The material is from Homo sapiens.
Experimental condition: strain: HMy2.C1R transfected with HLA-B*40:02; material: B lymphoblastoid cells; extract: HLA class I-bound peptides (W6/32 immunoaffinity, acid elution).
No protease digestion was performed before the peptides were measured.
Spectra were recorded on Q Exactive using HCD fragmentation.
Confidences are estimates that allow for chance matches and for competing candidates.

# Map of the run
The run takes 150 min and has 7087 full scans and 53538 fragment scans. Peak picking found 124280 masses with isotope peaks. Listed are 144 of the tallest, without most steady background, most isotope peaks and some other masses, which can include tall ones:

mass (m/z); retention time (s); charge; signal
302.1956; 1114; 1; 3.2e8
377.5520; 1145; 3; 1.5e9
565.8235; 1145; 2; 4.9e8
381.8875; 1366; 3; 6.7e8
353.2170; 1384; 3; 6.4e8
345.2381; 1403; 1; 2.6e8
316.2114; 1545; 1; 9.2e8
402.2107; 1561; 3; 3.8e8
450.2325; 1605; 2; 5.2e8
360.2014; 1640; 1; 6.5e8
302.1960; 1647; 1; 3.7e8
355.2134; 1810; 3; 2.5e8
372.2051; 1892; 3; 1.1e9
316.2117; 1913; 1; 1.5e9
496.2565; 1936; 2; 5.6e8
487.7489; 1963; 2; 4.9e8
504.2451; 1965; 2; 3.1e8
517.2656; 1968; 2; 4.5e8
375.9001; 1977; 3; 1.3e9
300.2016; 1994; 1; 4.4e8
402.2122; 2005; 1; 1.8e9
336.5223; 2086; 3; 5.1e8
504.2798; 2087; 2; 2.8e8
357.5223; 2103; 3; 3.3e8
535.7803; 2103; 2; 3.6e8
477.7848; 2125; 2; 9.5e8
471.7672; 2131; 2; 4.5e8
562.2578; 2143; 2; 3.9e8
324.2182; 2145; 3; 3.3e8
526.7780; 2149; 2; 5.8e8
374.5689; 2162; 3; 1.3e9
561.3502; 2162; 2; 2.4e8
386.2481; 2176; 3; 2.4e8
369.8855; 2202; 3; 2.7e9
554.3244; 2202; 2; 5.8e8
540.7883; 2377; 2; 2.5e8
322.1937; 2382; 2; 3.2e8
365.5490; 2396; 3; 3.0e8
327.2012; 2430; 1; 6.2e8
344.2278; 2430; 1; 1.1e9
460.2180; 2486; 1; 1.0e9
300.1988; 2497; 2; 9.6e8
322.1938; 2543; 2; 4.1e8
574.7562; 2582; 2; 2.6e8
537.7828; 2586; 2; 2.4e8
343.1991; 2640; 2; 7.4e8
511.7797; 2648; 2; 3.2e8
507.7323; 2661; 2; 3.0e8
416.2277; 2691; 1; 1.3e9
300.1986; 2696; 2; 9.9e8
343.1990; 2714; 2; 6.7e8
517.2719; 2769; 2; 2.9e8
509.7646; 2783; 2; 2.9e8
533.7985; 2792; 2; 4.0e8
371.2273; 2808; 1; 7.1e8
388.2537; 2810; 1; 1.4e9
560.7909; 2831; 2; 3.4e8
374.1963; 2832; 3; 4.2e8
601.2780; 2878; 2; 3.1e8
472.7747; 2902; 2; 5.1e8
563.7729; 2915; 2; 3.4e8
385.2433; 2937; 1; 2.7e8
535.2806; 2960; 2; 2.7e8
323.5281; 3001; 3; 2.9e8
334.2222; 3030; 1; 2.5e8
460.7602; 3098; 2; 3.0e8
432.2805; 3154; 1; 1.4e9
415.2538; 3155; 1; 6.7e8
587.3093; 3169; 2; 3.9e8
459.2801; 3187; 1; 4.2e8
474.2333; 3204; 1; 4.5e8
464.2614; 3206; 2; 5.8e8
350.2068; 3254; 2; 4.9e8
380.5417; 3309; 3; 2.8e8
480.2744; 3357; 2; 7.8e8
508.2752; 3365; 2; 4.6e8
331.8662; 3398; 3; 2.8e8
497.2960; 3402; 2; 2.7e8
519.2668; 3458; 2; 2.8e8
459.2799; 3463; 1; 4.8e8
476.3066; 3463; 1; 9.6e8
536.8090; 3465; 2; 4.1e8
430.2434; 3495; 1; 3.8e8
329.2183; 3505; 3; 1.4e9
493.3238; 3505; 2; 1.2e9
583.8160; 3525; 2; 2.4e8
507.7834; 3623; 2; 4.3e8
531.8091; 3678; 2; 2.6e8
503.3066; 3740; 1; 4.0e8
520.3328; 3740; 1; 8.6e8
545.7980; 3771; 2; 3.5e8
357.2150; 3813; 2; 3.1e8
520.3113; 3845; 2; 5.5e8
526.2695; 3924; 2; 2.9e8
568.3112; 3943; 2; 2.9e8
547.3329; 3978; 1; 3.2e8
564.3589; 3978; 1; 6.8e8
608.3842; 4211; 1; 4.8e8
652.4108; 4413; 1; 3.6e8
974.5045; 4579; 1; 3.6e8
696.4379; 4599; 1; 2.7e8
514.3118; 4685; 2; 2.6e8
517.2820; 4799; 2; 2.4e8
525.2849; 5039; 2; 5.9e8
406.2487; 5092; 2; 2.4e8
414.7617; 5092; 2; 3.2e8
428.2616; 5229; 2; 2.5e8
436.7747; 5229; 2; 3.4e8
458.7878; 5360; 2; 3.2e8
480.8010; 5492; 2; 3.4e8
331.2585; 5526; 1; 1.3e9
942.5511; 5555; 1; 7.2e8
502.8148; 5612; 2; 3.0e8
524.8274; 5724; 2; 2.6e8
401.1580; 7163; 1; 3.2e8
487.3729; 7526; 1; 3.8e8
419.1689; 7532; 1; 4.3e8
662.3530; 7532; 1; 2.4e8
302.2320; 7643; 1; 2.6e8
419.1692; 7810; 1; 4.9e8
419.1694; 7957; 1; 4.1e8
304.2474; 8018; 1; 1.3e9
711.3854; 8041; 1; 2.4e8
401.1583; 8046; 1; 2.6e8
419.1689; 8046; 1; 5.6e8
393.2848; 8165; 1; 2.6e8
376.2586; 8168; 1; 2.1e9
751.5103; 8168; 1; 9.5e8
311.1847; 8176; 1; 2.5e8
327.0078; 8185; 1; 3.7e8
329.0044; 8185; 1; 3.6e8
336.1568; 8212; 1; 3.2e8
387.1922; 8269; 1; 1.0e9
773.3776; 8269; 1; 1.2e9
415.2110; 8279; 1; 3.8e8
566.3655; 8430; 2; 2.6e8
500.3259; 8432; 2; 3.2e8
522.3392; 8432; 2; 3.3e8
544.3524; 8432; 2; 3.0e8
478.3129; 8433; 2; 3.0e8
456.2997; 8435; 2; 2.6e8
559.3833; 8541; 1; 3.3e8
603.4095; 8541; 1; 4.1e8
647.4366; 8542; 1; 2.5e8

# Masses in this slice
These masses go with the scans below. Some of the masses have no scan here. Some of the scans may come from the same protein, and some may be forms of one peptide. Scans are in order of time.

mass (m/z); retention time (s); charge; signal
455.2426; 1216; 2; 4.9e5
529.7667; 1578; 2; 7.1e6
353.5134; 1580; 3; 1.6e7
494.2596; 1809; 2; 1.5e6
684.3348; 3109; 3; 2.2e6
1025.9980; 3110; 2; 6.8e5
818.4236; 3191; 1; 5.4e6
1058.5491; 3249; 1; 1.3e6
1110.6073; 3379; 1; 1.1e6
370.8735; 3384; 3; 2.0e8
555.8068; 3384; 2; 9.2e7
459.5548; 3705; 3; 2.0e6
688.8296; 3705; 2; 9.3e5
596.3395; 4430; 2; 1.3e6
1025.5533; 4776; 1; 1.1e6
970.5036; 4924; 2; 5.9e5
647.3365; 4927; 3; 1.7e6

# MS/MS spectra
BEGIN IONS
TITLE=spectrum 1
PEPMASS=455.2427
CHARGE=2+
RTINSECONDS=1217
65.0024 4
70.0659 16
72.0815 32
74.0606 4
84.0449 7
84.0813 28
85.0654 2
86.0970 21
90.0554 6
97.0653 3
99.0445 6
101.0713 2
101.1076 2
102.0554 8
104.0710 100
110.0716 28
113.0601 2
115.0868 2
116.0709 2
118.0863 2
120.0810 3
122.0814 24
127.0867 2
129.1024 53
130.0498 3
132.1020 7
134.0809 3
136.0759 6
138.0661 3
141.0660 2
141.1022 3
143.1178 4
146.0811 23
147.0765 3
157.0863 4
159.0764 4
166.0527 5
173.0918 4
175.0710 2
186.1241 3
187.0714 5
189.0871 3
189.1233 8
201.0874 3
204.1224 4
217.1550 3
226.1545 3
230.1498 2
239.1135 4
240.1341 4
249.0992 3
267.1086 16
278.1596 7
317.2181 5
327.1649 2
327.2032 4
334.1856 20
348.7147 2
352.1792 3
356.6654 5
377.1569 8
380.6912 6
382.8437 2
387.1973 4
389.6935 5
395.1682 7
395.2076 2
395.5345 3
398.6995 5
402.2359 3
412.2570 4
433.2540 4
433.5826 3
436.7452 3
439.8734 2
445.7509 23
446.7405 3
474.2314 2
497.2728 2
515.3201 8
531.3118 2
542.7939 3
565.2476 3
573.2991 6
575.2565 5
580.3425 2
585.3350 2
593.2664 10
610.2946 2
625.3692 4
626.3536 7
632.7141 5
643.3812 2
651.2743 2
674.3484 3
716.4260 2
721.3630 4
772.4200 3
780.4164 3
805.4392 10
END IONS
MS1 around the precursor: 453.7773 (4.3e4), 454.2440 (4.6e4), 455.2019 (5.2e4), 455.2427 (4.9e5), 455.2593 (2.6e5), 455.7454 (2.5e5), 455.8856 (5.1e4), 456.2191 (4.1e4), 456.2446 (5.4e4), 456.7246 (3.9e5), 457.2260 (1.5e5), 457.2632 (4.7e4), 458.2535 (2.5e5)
Peptide call: HEQPTKGL (0.99)
From: TRAF2 and NCK-interacting protein kinase (TNIK, Q9UKE5)
Peak identities: 70.07 (imm(P)); 74.06 (imm(T)); 84.04 (imm(E-H2O)); 84.08 (imm(K-NH3)); 86.10 (imm(L/I)); 101.07 (imm(Q)); 101.11 (imm(K)); 102.06 (imm(E)); 110.07 (imm(H)); 132.10 (y1); 189.12 (y2); 239.11 (a2); 249.10 (b2-H2O); 267.11 (b2); 317.22 (y3); 327.16 (int QPT); 327.20 (int PTK); 352.18 (b6-H2O 2+); 377.16 (b3-H2O); 380.69 (b7-H2O 2+); 389.69 (b7 2+); 395.17 (b3); 515.32 (y5); 575.26 (b5-H2O); 593.27 (b5); 625.37 (y6-H2O); 626.35 (y6-NH3); 643.38 (y6); 721.36 (b6); 772.42 (y7)

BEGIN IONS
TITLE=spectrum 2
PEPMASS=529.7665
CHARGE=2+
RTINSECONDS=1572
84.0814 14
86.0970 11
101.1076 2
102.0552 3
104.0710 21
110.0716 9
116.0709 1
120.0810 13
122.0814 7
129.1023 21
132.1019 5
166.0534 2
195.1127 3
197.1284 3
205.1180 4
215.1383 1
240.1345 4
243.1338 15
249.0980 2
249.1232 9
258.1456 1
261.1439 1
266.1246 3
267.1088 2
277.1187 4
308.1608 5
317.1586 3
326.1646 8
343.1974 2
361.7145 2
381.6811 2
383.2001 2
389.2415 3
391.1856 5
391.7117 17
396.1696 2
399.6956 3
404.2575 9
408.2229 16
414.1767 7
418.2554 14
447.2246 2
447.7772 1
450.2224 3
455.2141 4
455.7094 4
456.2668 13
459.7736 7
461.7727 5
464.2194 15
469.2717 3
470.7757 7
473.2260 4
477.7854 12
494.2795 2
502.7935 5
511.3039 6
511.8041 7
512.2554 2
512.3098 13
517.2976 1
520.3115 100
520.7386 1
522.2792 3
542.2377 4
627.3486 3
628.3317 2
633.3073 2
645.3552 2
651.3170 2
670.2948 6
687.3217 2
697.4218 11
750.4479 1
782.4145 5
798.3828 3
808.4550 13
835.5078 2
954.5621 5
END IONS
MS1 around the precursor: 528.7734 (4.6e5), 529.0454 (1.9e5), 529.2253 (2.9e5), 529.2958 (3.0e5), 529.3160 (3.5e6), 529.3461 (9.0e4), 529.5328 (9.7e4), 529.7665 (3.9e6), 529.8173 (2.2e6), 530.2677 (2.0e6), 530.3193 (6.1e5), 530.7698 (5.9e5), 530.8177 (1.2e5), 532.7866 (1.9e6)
Peptide call: FEHQQKEL (0.99)
From: Heat shock cognate 71 kDa protein (HSPA8, P11142)
Peak identities: 84.08 (imm(K-NH3)); 86.10 (imm(L/I)); 101.11 (imm(K)); 102.06 (imm(E)); 110.07 (imm(H)); 120.08 (imm(F)); 132.10 (y1); 243.13 (y2-H2O); 249.12 (a2); 261.14 (y2); 277.12 (b2); 383.20 (y6-NH3 2+); 389.24 (y3); 391.19 (b6-NH3 2+); 391.71 (y6 2+); 396.17 (b3-H2O); 399.70 (b6 2+); 414.18 (b3); 447.22 (y7-H2O 2+); 455.21 (b7-H2O 2+); 455.71 (b7-NH3 2+); 464.22 (b7 2+); 517.30 (y4); 522.28 (int HQQK); 542.24 (b4); 627.35 (y5-H2O); 628.33 (y5-NH3); 645.36 (y5); 670.29 (b5); 782.41 (y6); 798.38 (b6)

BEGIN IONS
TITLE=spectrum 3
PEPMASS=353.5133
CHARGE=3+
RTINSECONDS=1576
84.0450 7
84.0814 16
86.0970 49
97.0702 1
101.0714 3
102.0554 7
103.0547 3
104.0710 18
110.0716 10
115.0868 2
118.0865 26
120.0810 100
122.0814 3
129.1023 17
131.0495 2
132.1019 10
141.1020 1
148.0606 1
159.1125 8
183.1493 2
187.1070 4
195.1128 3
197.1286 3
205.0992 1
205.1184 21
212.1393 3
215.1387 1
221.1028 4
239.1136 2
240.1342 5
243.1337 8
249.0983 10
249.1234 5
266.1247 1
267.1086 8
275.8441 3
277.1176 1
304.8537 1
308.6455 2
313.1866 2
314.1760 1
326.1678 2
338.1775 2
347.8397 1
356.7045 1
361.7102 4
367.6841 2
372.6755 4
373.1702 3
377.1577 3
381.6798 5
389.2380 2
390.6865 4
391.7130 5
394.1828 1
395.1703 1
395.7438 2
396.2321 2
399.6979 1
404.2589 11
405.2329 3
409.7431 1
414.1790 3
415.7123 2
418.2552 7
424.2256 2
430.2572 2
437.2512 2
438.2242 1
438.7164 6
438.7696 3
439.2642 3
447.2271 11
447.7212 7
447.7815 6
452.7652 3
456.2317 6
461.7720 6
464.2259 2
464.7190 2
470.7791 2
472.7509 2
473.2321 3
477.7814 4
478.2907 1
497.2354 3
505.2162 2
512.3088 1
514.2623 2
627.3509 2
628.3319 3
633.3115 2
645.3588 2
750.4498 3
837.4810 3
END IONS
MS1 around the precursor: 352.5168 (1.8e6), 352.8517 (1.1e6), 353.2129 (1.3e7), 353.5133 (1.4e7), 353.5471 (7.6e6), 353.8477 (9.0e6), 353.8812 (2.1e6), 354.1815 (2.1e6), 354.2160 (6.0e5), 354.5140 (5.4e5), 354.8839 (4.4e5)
Same neutral mass as scan 2, at another charge and at about the same time. The peaks in common include that scan's b2, b3, b6 2+, b7 2+, y1, y3, y5 and y6 2+.
Peptide call: FEHQQKEL (0.99)
From: Heat shock cognate 71 kDa protein (HSPA8, P11142)
Peak identities: 84.05 (imm(E-H2O)); 84.08 (imm(K-NH3)); 86.10 (imm(L/I)); 101.07 (imm(Q)); 102.06 (imm(E)); 110.07 (imm(H)); 120.08 (imm(F)); 132.10 (y1); 239.11 (int EH-CO); 243.13 (y2-H2O); 249.10 (int EH-H2O); 249.12 (a2); 266.12 (int HQ); 267.11 (int EH); 277.12 (b2); 314.18 (y5-H2O 2+); 347.84 (precursor-NH3 3+); 377.16 (int EHQ-H2O); 389.24 (y3); 390.69 (b6-H2O 2+); 391.71 (y6 2+); 394.18 (int HQQ); 395.17 (int EHQ); 399.70 (b6 2+); 414.18 (b3); 447.23 (y7-H2O 2+); 447.72 (y7-NH3 2+); 456.23 (y7 2+); 464.23 (b7 2+); 514.26 (int QQKE); 627.35 (y5-H2O); 628.33 (y5-NH3); 645.36 (y5)

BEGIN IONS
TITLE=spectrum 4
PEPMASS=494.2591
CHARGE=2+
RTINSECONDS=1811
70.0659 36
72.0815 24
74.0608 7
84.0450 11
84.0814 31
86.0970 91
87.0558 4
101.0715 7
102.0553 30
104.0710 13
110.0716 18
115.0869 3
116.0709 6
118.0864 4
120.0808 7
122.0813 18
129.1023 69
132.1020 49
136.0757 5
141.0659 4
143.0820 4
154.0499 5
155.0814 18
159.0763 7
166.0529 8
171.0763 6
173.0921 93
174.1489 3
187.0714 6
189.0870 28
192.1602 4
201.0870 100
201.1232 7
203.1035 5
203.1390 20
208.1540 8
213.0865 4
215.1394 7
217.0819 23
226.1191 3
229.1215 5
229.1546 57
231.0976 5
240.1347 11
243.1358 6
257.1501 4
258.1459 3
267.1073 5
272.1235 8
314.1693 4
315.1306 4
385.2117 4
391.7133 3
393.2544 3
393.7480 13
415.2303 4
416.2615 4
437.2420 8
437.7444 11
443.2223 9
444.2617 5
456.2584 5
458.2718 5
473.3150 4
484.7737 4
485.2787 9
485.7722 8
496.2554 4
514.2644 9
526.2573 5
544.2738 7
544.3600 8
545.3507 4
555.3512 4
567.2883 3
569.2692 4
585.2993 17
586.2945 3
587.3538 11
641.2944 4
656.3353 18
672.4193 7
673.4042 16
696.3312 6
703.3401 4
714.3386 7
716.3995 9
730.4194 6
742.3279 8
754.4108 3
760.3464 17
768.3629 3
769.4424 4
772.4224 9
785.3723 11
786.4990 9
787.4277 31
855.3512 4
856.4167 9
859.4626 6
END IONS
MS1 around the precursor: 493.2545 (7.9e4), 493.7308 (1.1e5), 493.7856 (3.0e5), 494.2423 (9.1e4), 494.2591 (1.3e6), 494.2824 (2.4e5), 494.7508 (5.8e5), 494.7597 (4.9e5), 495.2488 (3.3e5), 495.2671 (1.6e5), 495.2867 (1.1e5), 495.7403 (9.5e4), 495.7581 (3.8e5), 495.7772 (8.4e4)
Peptide call: AEAENKAAAL (0.99)
From: ATP-dependent RNA helicase DHX30 (DHX30, Q7L2E3)
Peak identities: 84.05 (imm(E-H2O)); 84.08 (imm(K-NH3)); 86.10 (imm(L/I)); 87.06 (imm(N)); 102.06 (imm(E)); 132.10 (y1); 173.09 (a2); 201.09 (b2); 203.14 (y2); 272.12 (b3); 315.13 (int AEN); 385.21 (y8-H2O 2+); 443.22 (int AENK); 473.32 (y5); 587.35 (y6); 696.33 (b7-H2O); 714.34 (b7); 716.40 (y7); 768.36 (b8-NH3); 785.37 (b8); 787.43 (y8); 856.42 (b9)

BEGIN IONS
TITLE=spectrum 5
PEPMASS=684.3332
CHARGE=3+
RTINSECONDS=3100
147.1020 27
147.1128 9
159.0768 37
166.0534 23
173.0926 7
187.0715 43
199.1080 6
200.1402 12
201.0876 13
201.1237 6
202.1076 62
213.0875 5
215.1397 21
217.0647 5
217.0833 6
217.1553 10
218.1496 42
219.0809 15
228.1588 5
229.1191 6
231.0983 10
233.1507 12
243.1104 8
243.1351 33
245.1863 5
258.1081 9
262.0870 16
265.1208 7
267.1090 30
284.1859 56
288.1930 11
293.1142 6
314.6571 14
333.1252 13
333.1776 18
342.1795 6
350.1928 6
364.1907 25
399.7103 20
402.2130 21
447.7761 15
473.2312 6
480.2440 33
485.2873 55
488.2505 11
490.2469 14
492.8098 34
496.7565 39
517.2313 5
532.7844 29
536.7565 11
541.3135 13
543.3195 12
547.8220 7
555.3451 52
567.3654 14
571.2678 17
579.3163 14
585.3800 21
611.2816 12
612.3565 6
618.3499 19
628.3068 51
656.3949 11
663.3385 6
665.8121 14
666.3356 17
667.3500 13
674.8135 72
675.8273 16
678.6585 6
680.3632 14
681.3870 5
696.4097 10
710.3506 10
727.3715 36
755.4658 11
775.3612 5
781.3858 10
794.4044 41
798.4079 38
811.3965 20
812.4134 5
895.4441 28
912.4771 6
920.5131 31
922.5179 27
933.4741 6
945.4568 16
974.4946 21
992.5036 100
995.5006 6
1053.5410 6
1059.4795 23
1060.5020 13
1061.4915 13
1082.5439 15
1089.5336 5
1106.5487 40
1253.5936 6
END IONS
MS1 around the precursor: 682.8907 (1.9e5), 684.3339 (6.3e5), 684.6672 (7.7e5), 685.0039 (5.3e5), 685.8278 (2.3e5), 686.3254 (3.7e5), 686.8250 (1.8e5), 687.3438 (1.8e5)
Peptide call: DAAKNQVAM[+15.9949]NPTNTVFDAK (0.99)
From: Heat shock cognate 71 kDa protein (HSPA8, P11142)
Peak identities: 147.11 (y1); 159.08 (a2); 187.07 (b2); 199.11 (int PT); 200.14 (y2-H2O); 201.12 (y2-NH3); 218.15 (y2); 219.08 (int AM[+15.9949]); 243.11 (int NQ); 258.11 (b3); 262.09 (int M[+15.9949]N); 314.66 (b6 2+); 333.13 (int AM[+15.9949]N); 333.18 (y3); 342.18 (int NQV); 364.19 (b7 2+); 399.71 (b8 2+); 473.23 (b9 2+); 480.24 (y4); 488.25 (y9-NH3 2+); 496.76 (y9 2+); 579.32 (y5); 611.28 (b6-NH3); 628.31 (b6); 663.34 (y6-NH3); 678.66 (precursor-NH3 3+); 680.36 (y6); 710.35 (b7-NH3); 727.37 (b7); 781.39 (b8-NH3); 794.40 (y7); 798.41 (b8); 895.44 (y8); 945.46 (b9); 974.49 (y9-H2O); 992.50 (y9); 1059.48 (b10); 1089.53 (y10-NH3); 1106.55 (y10); 1253.59 (y11)

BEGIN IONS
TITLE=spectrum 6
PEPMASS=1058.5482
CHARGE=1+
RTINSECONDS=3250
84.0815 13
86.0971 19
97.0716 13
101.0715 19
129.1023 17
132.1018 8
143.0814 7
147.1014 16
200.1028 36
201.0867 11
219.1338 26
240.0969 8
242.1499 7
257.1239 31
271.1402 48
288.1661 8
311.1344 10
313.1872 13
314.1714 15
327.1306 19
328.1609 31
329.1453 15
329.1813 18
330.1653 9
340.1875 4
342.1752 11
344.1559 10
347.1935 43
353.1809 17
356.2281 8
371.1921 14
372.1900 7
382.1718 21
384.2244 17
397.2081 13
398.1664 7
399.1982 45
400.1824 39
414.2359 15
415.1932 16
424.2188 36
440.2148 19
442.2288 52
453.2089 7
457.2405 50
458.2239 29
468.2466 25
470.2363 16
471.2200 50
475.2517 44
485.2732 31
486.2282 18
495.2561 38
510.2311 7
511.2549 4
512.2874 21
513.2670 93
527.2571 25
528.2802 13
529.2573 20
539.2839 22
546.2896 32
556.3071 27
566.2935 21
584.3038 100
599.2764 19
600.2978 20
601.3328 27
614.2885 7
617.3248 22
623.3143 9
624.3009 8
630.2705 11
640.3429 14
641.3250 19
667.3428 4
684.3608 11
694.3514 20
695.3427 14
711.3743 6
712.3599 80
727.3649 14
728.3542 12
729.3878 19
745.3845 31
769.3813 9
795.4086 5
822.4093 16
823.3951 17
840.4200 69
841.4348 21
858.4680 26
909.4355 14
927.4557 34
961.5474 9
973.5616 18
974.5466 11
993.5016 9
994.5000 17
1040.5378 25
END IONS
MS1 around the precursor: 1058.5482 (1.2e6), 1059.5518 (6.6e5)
Peptide call: AEIGAAAQQSL (0.99)
From: CDK5 regulatory subunit-associated protein 3 (CDK5RAP3, Q96JB5)
Peak identities: 86.10 (imm(L/I)); 101.07 (imm(Q)); 132.10 (y1); 143.08 (int AA); 200.10 (int AQ); 201.09 (b2); 219.13 (y2); 242.15 (int IGA); 257.12 (int QQ); 271.14 (int AAQ); 313.19 (int IGAA); 314.17 (b3); 328.16 (int AQQ); 329.18 (y3-H2O); 342.18 (int AAAQ); 344.16 (int QQS); 347.19 (y3); 371.19 (b4); 399.20 (int AAQQ); 414.24 (a5); 415.19 (int AQQS); 424.22 (b5-H2O); 442.23 (b5); 457.24 (y4-H2O); 475.25 (y4); 485.27 (a6); 495.26 (b6-H2O); 513.27 (b6); 528.28 (y5-H2O); 529.26 (y5-NH3); 546.29 (y5); 556.31 (a7); 566.29 (b7-H2O); 584.30 (b7); 600.30 (y6-NH3); 617.32 (y6); 694.35 (b8-H2O); 695.34 (b8-NH3); 712.36 (b8); 728.35 (y8-NH3); 745.38 (y8); 822.41 (b9-H2O); 823.40 (b9-NH3); 840.42 (b9); 841.43 (y9-NH3); 858.47 (y9); 909.44 (b10-H2O); 927.46 (b10); 1040.54 (precursor-H2O)

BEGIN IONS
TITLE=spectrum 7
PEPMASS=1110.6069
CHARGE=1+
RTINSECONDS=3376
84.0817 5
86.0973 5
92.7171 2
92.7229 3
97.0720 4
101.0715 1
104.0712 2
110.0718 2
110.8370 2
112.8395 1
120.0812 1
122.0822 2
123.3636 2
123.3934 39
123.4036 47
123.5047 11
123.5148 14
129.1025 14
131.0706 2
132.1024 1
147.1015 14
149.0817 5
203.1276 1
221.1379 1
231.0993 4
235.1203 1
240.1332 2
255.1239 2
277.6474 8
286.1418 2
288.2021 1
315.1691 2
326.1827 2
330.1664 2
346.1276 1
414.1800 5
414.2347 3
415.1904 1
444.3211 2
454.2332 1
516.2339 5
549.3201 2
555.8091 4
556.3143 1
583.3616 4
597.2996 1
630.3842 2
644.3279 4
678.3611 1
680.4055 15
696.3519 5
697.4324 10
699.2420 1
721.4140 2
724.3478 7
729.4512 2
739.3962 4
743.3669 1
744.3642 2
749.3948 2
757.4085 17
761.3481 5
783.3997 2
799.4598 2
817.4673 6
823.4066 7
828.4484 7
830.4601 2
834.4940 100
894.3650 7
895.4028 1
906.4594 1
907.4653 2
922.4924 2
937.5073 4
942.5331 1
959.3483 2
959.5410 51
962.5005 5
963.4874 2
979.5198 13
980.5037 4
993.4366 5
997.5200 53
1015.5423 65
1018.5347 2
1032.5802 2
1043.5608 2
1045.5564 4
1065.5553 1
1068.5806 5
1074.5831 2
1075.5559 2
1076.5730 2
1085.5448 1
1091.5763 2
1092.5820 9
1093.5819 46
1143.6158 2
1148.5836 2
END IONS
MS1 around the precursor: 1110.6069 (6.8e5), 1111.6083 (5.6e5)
Peptide call: FEHPNVVRL (0.99)
From: Cyclin-dependent kinase 4 (CDK4, P11802) (or a close relative)
Peak identities: 86.10 (imm(L/I)); 110.07 (imm(H)); 120.08 (imm(F)); 132.10 (y1); 288.20 (y2); 414.18 (b3); 583.36 (y5-NH3); 680.41 (y6-NH3); 696.35 (a6); 697.43 (y6); 724.35 (b6); 817.47 (y7-NH3); 823.41 (b7); 834.49 (y7); 962.50 (b8-NH3); 979.52 (b8); 1092.58 (precursor-H2O); 1093.58 (precursor-NH3)

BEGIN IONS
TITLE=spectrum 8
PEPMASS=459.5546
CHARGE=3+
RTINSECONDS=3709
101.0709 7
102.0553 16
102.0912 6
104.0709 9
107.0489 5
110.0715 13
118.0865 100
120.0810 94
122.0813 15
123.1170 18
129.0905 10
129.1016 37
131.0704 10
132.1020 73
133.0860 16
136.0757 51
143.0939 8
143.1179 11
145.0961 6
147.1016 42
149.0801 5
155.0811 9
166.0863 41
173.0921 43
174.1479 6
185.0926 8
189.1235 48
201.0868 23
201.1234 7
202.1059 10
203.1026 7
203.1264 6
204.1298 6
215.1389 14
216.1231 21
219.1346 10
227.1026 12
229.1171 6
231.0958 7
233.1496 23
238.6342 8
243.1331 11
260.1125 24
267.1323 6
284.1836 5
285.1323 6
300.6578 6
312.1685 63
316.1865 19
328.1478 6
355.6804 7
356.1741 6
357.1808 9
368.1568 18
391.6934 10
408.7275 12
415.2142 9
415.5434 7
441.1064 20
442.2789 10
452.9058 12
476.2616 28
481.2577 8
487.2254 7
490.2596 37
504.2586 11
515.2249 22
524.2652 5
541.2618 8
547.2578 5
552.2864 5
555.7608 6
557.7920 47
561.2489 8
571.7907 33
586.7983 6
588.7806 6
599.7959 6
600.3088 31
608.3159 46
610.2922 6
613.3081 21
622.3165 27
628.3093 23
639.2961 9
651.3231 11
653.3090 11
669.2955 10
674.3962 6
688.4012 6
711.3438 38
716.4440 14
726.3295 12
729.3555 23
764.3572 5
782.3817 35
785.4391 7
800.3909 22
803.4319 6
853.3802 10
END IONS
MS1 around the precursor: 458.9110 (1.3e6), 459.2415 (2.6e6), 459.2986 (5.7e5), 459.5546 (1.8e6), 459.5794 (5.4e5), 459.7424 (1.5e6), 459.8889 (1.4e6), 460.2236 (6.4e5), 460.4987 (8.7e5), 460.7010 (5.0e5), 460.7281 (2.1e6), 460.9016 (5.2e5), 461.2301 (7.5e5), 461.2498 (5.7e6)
Peptide call: AERFFSDKETF (0.99)
From: ADP-dependent glucokinase (ADPGK, Q9BRR6)
Peak identities: 102.06 (imm(E)); 120.08 (imm(F)); 166.09 (y1); 173.09 (a2); 201.09 (b2); 267.13 (y2); 476.26 (a4); 487.23 (b4-NH3); 504.26 (b4); 524.27 (y4); 547.26 (b9-NH3 2+); 555.76 (b9 2+); 588.78 (y9 2+); 639.30 (y5); 651.32 (b5); 653.31 (y10 2+); 726.33 (y6); 853.38 (b7)

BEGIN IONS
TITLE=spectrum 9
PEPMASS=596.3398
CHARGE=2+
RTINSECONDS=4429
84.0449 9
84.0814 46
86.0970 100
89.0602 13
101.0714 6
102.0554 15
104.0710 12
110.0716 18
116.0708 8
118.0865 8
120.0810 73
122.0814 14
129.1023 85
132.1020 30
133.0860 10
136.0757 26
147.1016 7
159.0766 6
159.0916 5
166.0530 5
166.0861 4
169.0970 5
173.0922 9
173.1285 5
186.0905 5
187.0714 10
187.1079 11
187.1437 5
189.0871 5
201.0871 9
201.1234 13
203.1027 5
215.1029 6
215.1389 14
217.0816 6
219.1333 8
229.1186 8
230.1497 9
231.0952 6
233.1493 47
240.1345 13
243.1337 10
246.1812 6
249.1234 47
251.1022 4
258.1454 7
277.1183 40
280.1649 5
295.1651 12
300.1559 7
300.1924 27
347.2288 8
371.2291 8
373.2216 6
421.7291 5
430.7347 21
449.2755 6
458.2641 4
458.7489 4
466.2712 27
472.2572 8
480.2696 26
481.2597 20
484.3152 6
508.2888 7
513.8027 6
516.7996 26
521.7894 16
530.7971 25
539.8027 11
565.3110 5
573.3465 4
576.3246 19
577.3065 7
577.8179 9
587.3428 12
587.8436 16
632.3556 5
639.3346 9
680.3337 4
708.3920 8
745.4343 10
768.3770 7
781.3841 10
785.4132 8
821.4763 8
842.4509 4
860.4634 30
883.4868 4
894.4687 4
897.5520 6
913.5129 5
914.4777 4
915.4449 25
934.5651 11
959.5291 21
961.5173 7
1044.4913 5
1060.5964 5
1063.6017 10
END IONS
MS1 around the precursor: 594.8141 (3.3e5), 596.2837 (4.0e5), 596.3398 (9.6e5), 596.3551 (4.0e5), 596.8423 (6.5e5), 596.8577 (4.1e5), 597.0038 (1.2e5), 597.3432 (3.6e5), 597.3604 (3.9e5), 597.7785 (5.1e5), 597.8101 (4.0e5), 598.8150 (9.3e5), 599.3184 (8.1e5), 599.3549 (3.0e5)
Peptide call: AERKFLDVTL (0.99)
From: Kelch-like protein 21 (KLHL21, Q9UJP4)
Peak identities: 84.04 (imm(E-H2O)); 84.08 (imm(K-NH3)); 86.10 (imm(L/I)); 102.06 (imm(E)); 120.08 (imm(F)); 132.10 (y1); 173.09 (a2); 201.09 (b2); 215.14 (y2-H2O); 233.15 (y2); 373.22 (b6 2+); 421.73 (b7-H2O 2+); 430.73 (b7 2+); 480.27 (b8 2+); 521.79 (b9-H2O 2+); 530.80 (b9 2+); 632.36 (b5); 745.43 (b6); 842.45 (b7-H2O); 860.46 (b7); 959.53 (b8)
Another precursor seems to contribute: KEILKGLDYL, 2+, precursor 596.35. Ions: 258.15 (b2); 295.17 (y2); 371.23 (b3); 484.32 (b4); 708.39 (y6); 821.48 (y7); 934.57 (y8); 1063.60 (y9)

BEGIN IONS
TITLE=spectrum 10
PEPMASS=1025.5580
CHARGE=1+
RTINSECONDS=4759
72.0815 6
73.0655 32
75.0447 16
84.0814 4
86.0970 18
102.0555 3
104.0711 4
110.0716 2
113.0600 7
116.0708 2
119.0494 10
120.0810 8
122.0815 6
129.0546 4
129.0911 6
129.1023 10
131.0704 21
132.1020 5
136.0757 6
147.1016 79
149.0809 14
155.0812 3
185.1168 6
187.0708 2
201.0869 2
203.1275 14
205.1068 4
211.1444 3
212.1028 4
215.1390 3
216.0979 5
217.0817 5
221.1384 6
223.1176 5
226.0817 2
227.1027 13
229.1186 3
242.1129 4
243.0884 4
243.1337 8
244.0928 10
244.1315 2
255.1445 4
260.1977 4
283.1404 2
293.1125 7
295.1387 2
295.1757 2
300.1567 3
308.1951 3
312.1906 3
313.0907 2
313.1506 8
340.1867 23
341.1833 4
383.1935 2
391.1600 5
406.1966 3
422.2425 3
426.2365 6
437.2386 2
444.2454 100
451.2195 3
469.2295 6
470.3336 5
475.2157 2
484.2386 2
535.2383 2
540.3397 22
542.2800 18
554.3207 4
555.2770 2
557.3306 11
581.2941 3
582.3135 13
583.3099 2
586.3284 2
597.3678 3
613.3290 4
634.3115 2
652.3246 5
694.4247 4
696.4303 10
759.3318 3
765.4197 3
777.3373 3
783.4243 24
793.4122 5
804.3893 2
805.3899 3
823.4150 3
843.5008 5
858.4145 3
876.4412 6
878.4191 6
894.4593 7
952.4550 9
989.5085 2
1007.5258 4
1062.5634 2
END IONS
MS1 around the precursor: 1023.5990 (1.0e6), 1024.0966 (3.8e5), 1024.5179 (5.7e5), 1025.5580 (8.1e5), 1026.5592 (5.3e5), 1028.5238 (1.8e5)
Peptide call: LEPELPGSAL (0.90)
From: ADP-dependent glucokinase (ADPGK, Q9BRR6)
Peak identities: 86.10 (imm(L/I)); 102.06 (imm(E)); 132.10 (y1); 215.14 (a2); 216.10 (int GSA); 242.11 (int PGS); 243.13 (b2); 312.19 (a3); 313.15 (int PGSA); 340.19 (b3); 426.24 (y5-H2O); 437.24 (int PELP); 444.25 (y5); 469.23 (b4); 554.32 (a5); 557.33 (y6); 581.29 (int PELPGS); 582.31 (b5); 765.42 (y8-H2O); 783.42 (y8); 823.42 (b8); 876.44 (b9-H2O); 894.46 (b9)

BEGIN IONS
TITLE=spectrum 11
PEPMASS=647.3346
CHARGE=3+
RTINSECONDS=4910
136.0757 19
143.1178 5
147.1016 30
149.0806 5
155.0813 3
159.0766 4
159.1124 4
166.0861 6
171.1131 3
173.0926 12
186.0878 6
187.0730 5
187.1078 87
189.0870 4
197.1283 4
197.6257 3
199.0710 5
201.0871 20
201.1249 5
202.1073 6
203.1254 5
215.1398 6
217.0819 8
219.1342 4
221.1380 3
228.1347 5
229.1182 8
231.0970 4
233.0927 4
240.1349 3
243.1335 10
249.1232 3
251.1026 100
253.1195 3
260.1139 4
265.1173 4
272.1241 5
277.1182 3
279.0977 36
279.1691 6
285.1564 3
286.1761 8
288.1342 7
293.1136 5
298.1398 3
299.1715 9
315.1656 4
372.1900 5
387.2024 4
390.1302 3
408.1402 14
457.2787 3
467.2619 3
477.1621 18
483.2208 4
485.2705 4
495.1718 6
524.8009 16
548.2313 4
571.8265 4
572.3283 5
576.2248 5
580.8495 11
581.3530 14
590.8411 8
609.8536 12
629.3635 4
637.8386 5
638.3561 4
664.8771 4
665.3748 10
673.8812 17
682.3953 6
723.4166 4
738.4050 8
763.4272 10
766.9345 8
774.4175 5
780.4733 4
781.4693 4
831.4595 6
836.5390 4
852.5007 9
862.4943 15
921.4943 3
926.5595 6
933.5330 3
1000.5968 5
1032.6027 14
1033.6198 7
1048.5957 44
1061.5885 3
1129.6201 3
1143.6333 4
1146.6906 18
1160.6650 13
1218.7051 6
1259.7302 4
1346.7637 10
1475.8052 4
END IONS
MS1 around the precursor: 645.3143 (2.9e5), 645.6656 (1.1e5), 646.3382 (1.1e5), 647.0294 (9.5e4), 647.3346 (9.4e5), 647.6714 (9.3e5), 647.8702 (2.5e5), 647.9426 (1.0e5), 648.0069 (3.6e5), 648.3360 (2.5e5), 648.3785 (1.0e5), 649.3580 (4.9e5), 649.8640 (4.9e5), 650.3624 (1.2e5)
Peptide call: DYESVQGLPAFRYKVPA (0.99)
From: Lysosome membrane protein 2 (SCARB2, Q14108)
Peak identities: 136.08 (imm(Y)); 143.12 (int GL-CO); 171.11 (int GL); 186.09 (int QG); 187.11 (y2); 189.09 (int ES-CO); 197.13 (int VP); 199.07 (int ES-H2O); 217.08 (int ES); 228.13 (int VQ); 251.10 (a2); 265.12 (int YE-CO); 279.10 (b2); 285.16 (int VQG); 286.18 (y3); 293.11 (int YE); 299.17 (int QGL); 315.17 (int SVQ); 372.19 (int SVQG); 390.13 (b3-H2O); 408.14 (b3); 477.16 (b4-H2O); 495.17 (b4); 524.80 (y9 2+); 576.22 (b5-H2O); 609.85 (y11 2+); 665.37 (y12-NH3 2+); 673.88 (y12 2+); 723.42 (y13 2+); 763.43 (int PAFRYK); 766.93 (y14 2+); 831.46 (y15 2+); 1048.60 (y9); 1218.71 (y11); 1346.76 (y12)

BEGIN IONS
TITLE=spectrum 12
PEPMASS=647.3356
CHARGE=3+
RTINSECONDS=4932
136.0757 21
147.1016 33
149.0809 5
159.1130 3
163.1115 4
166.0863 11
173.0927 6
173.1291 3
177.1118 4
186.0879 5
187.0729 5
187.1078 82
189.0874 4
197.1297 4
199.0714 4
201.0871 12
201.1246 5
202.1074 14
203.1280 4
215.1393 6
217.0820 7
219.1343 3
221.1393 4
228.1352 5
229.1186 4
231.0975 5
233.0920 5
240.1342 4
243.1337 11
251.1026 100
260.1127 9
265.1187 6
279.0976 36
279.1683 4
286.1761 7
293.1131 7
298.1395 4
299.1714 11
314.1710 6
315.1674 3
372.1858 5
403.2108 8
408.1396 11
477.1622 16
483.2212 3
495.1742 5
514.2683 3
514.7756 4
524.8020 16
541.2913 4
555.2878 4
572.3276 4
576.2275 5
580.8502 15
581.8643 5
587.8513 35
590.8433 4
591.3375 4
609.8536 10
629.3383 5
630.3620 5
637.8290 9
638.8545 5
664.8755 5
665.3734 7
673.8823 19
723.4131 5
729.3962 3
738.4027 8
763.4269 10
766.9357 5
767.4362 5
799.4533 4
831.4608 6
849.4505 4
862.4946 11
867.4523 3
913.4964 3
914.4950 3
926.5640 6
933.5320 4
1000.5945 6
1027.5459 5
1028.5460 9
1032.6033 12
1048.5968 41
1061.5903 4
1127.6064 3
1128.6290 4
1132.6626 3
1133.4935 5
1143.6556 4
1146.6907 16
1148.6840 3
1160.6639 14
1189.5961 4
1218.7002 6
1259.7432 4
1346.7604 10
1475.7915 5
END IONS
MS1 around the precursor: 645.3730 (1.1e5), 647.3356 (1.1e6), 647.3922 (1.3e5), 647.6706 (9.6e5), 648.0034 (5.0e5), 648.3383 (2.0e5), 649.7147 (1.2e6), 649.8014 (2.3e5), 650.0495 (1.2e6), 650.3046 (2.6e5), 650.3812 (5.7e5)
The same precursor as scan 11 and at about the same time. Shared peaks include scan 11's y9 2+, y11, y11 2+, y12, y12 2+, y13 2+, y14 2+ and y15 2+.
Peptide call: DYESVQGLPAFRYKVPA (0.99)
From: Lysosome membrane protein 2 (SCARB2, Q14108)
Peak identities: 136.08 (imm(Y)); 186.09 (int QG); 187.11 (y2); 189.09 (int ES-CO); 197.13 (int VP); 199.07 (int ES-H2O); 217.08 (int ES); 228.14 (int VQ); 251.10 (a2); 265.12 (int YE-CO); 279.10 (b2); 286.18 (y3); 293.11 (int YE); 299.17 (int QGL); 315.17 (int SVQ); 372.19 (int SVQG); 408.14 (b3); 477.16 (b4-H2O); 495.17 (b4); 524.80 (y9 2+); 576.23 (b5-H2O); 609.85 (y11 2+); 665.37 (y12-NH3 2+); 673.88 (y12 2+); 723.41 (y13 2+); 763.43 (int PAFRYK); 766.94 (y14 2+); 767.44 (y14 2+ M+1); 831.46 (y15 2+); 1048.60 (y9); 1218.70 (y11); 1346.76 (y12)

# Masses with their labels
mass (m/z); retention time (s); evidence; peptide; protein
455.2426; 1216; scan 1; HEQPTKGL; TNIK
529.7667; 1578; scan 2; FEHQQKEL; HSPA8
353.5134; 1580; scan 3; FEHQQKEL; HSPA8
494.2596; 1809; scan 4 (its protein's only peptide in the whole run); AEAENKAAAL; DHX30 (rests on one peptide)
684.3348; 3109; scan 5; DAAKNQVAM[+15.9949]NPTNTVFDAK; HSPA8
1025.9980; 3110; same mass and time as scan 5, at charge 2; DAAKNQVAM[+15.9949]NPTNTVFDAK; HSPA8
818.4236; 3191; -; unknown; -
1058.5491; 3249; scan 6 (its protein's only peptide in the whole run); AEIGAAAQQSL; CDK5RAP3 (rests on one peptide)
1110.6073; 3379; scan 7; FEHPNVVRL; CDK4 (or a close relative)
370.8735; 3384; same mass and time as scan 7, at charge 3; FEHPNVVRL; CDK4 (or a close relative)
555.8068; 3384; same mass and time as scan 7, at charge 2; FEHPNVVRL; CDK4 (or a close relative)
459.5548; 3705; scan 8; AERFFSDKETF; ADPGK
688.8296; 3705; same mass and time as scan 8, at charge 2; AERFFSDKETF; ADPGK
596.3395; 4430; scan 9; AERKFLDVTL; KLHL21
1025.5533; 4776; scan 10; LEPELPGSAL; ADPGK
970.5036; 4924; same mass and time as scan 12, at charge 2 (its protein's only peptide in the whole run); DYESVQGLPAFRYKVPA; SCARB2 (rests on one peptide)
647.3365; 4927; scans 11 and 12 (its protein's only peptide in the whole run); DYESVQGLPAFRYKVPA; SCARB2 (rests on one peptide)

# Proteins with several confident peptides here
- Scans 2, 3 and 5: 2 peptides of Heat shock cognate 71 kDa protein (HSPA8, P11142). These scans cover residues 53-71 and 592-599 of its 646 residues.
- Scans 8 and 10: 2 peptides of ADP-dependent glucokinase (ADPGK, Q9BRR6). These scans cover residues 23-32 and 129-139 of its 497 residues.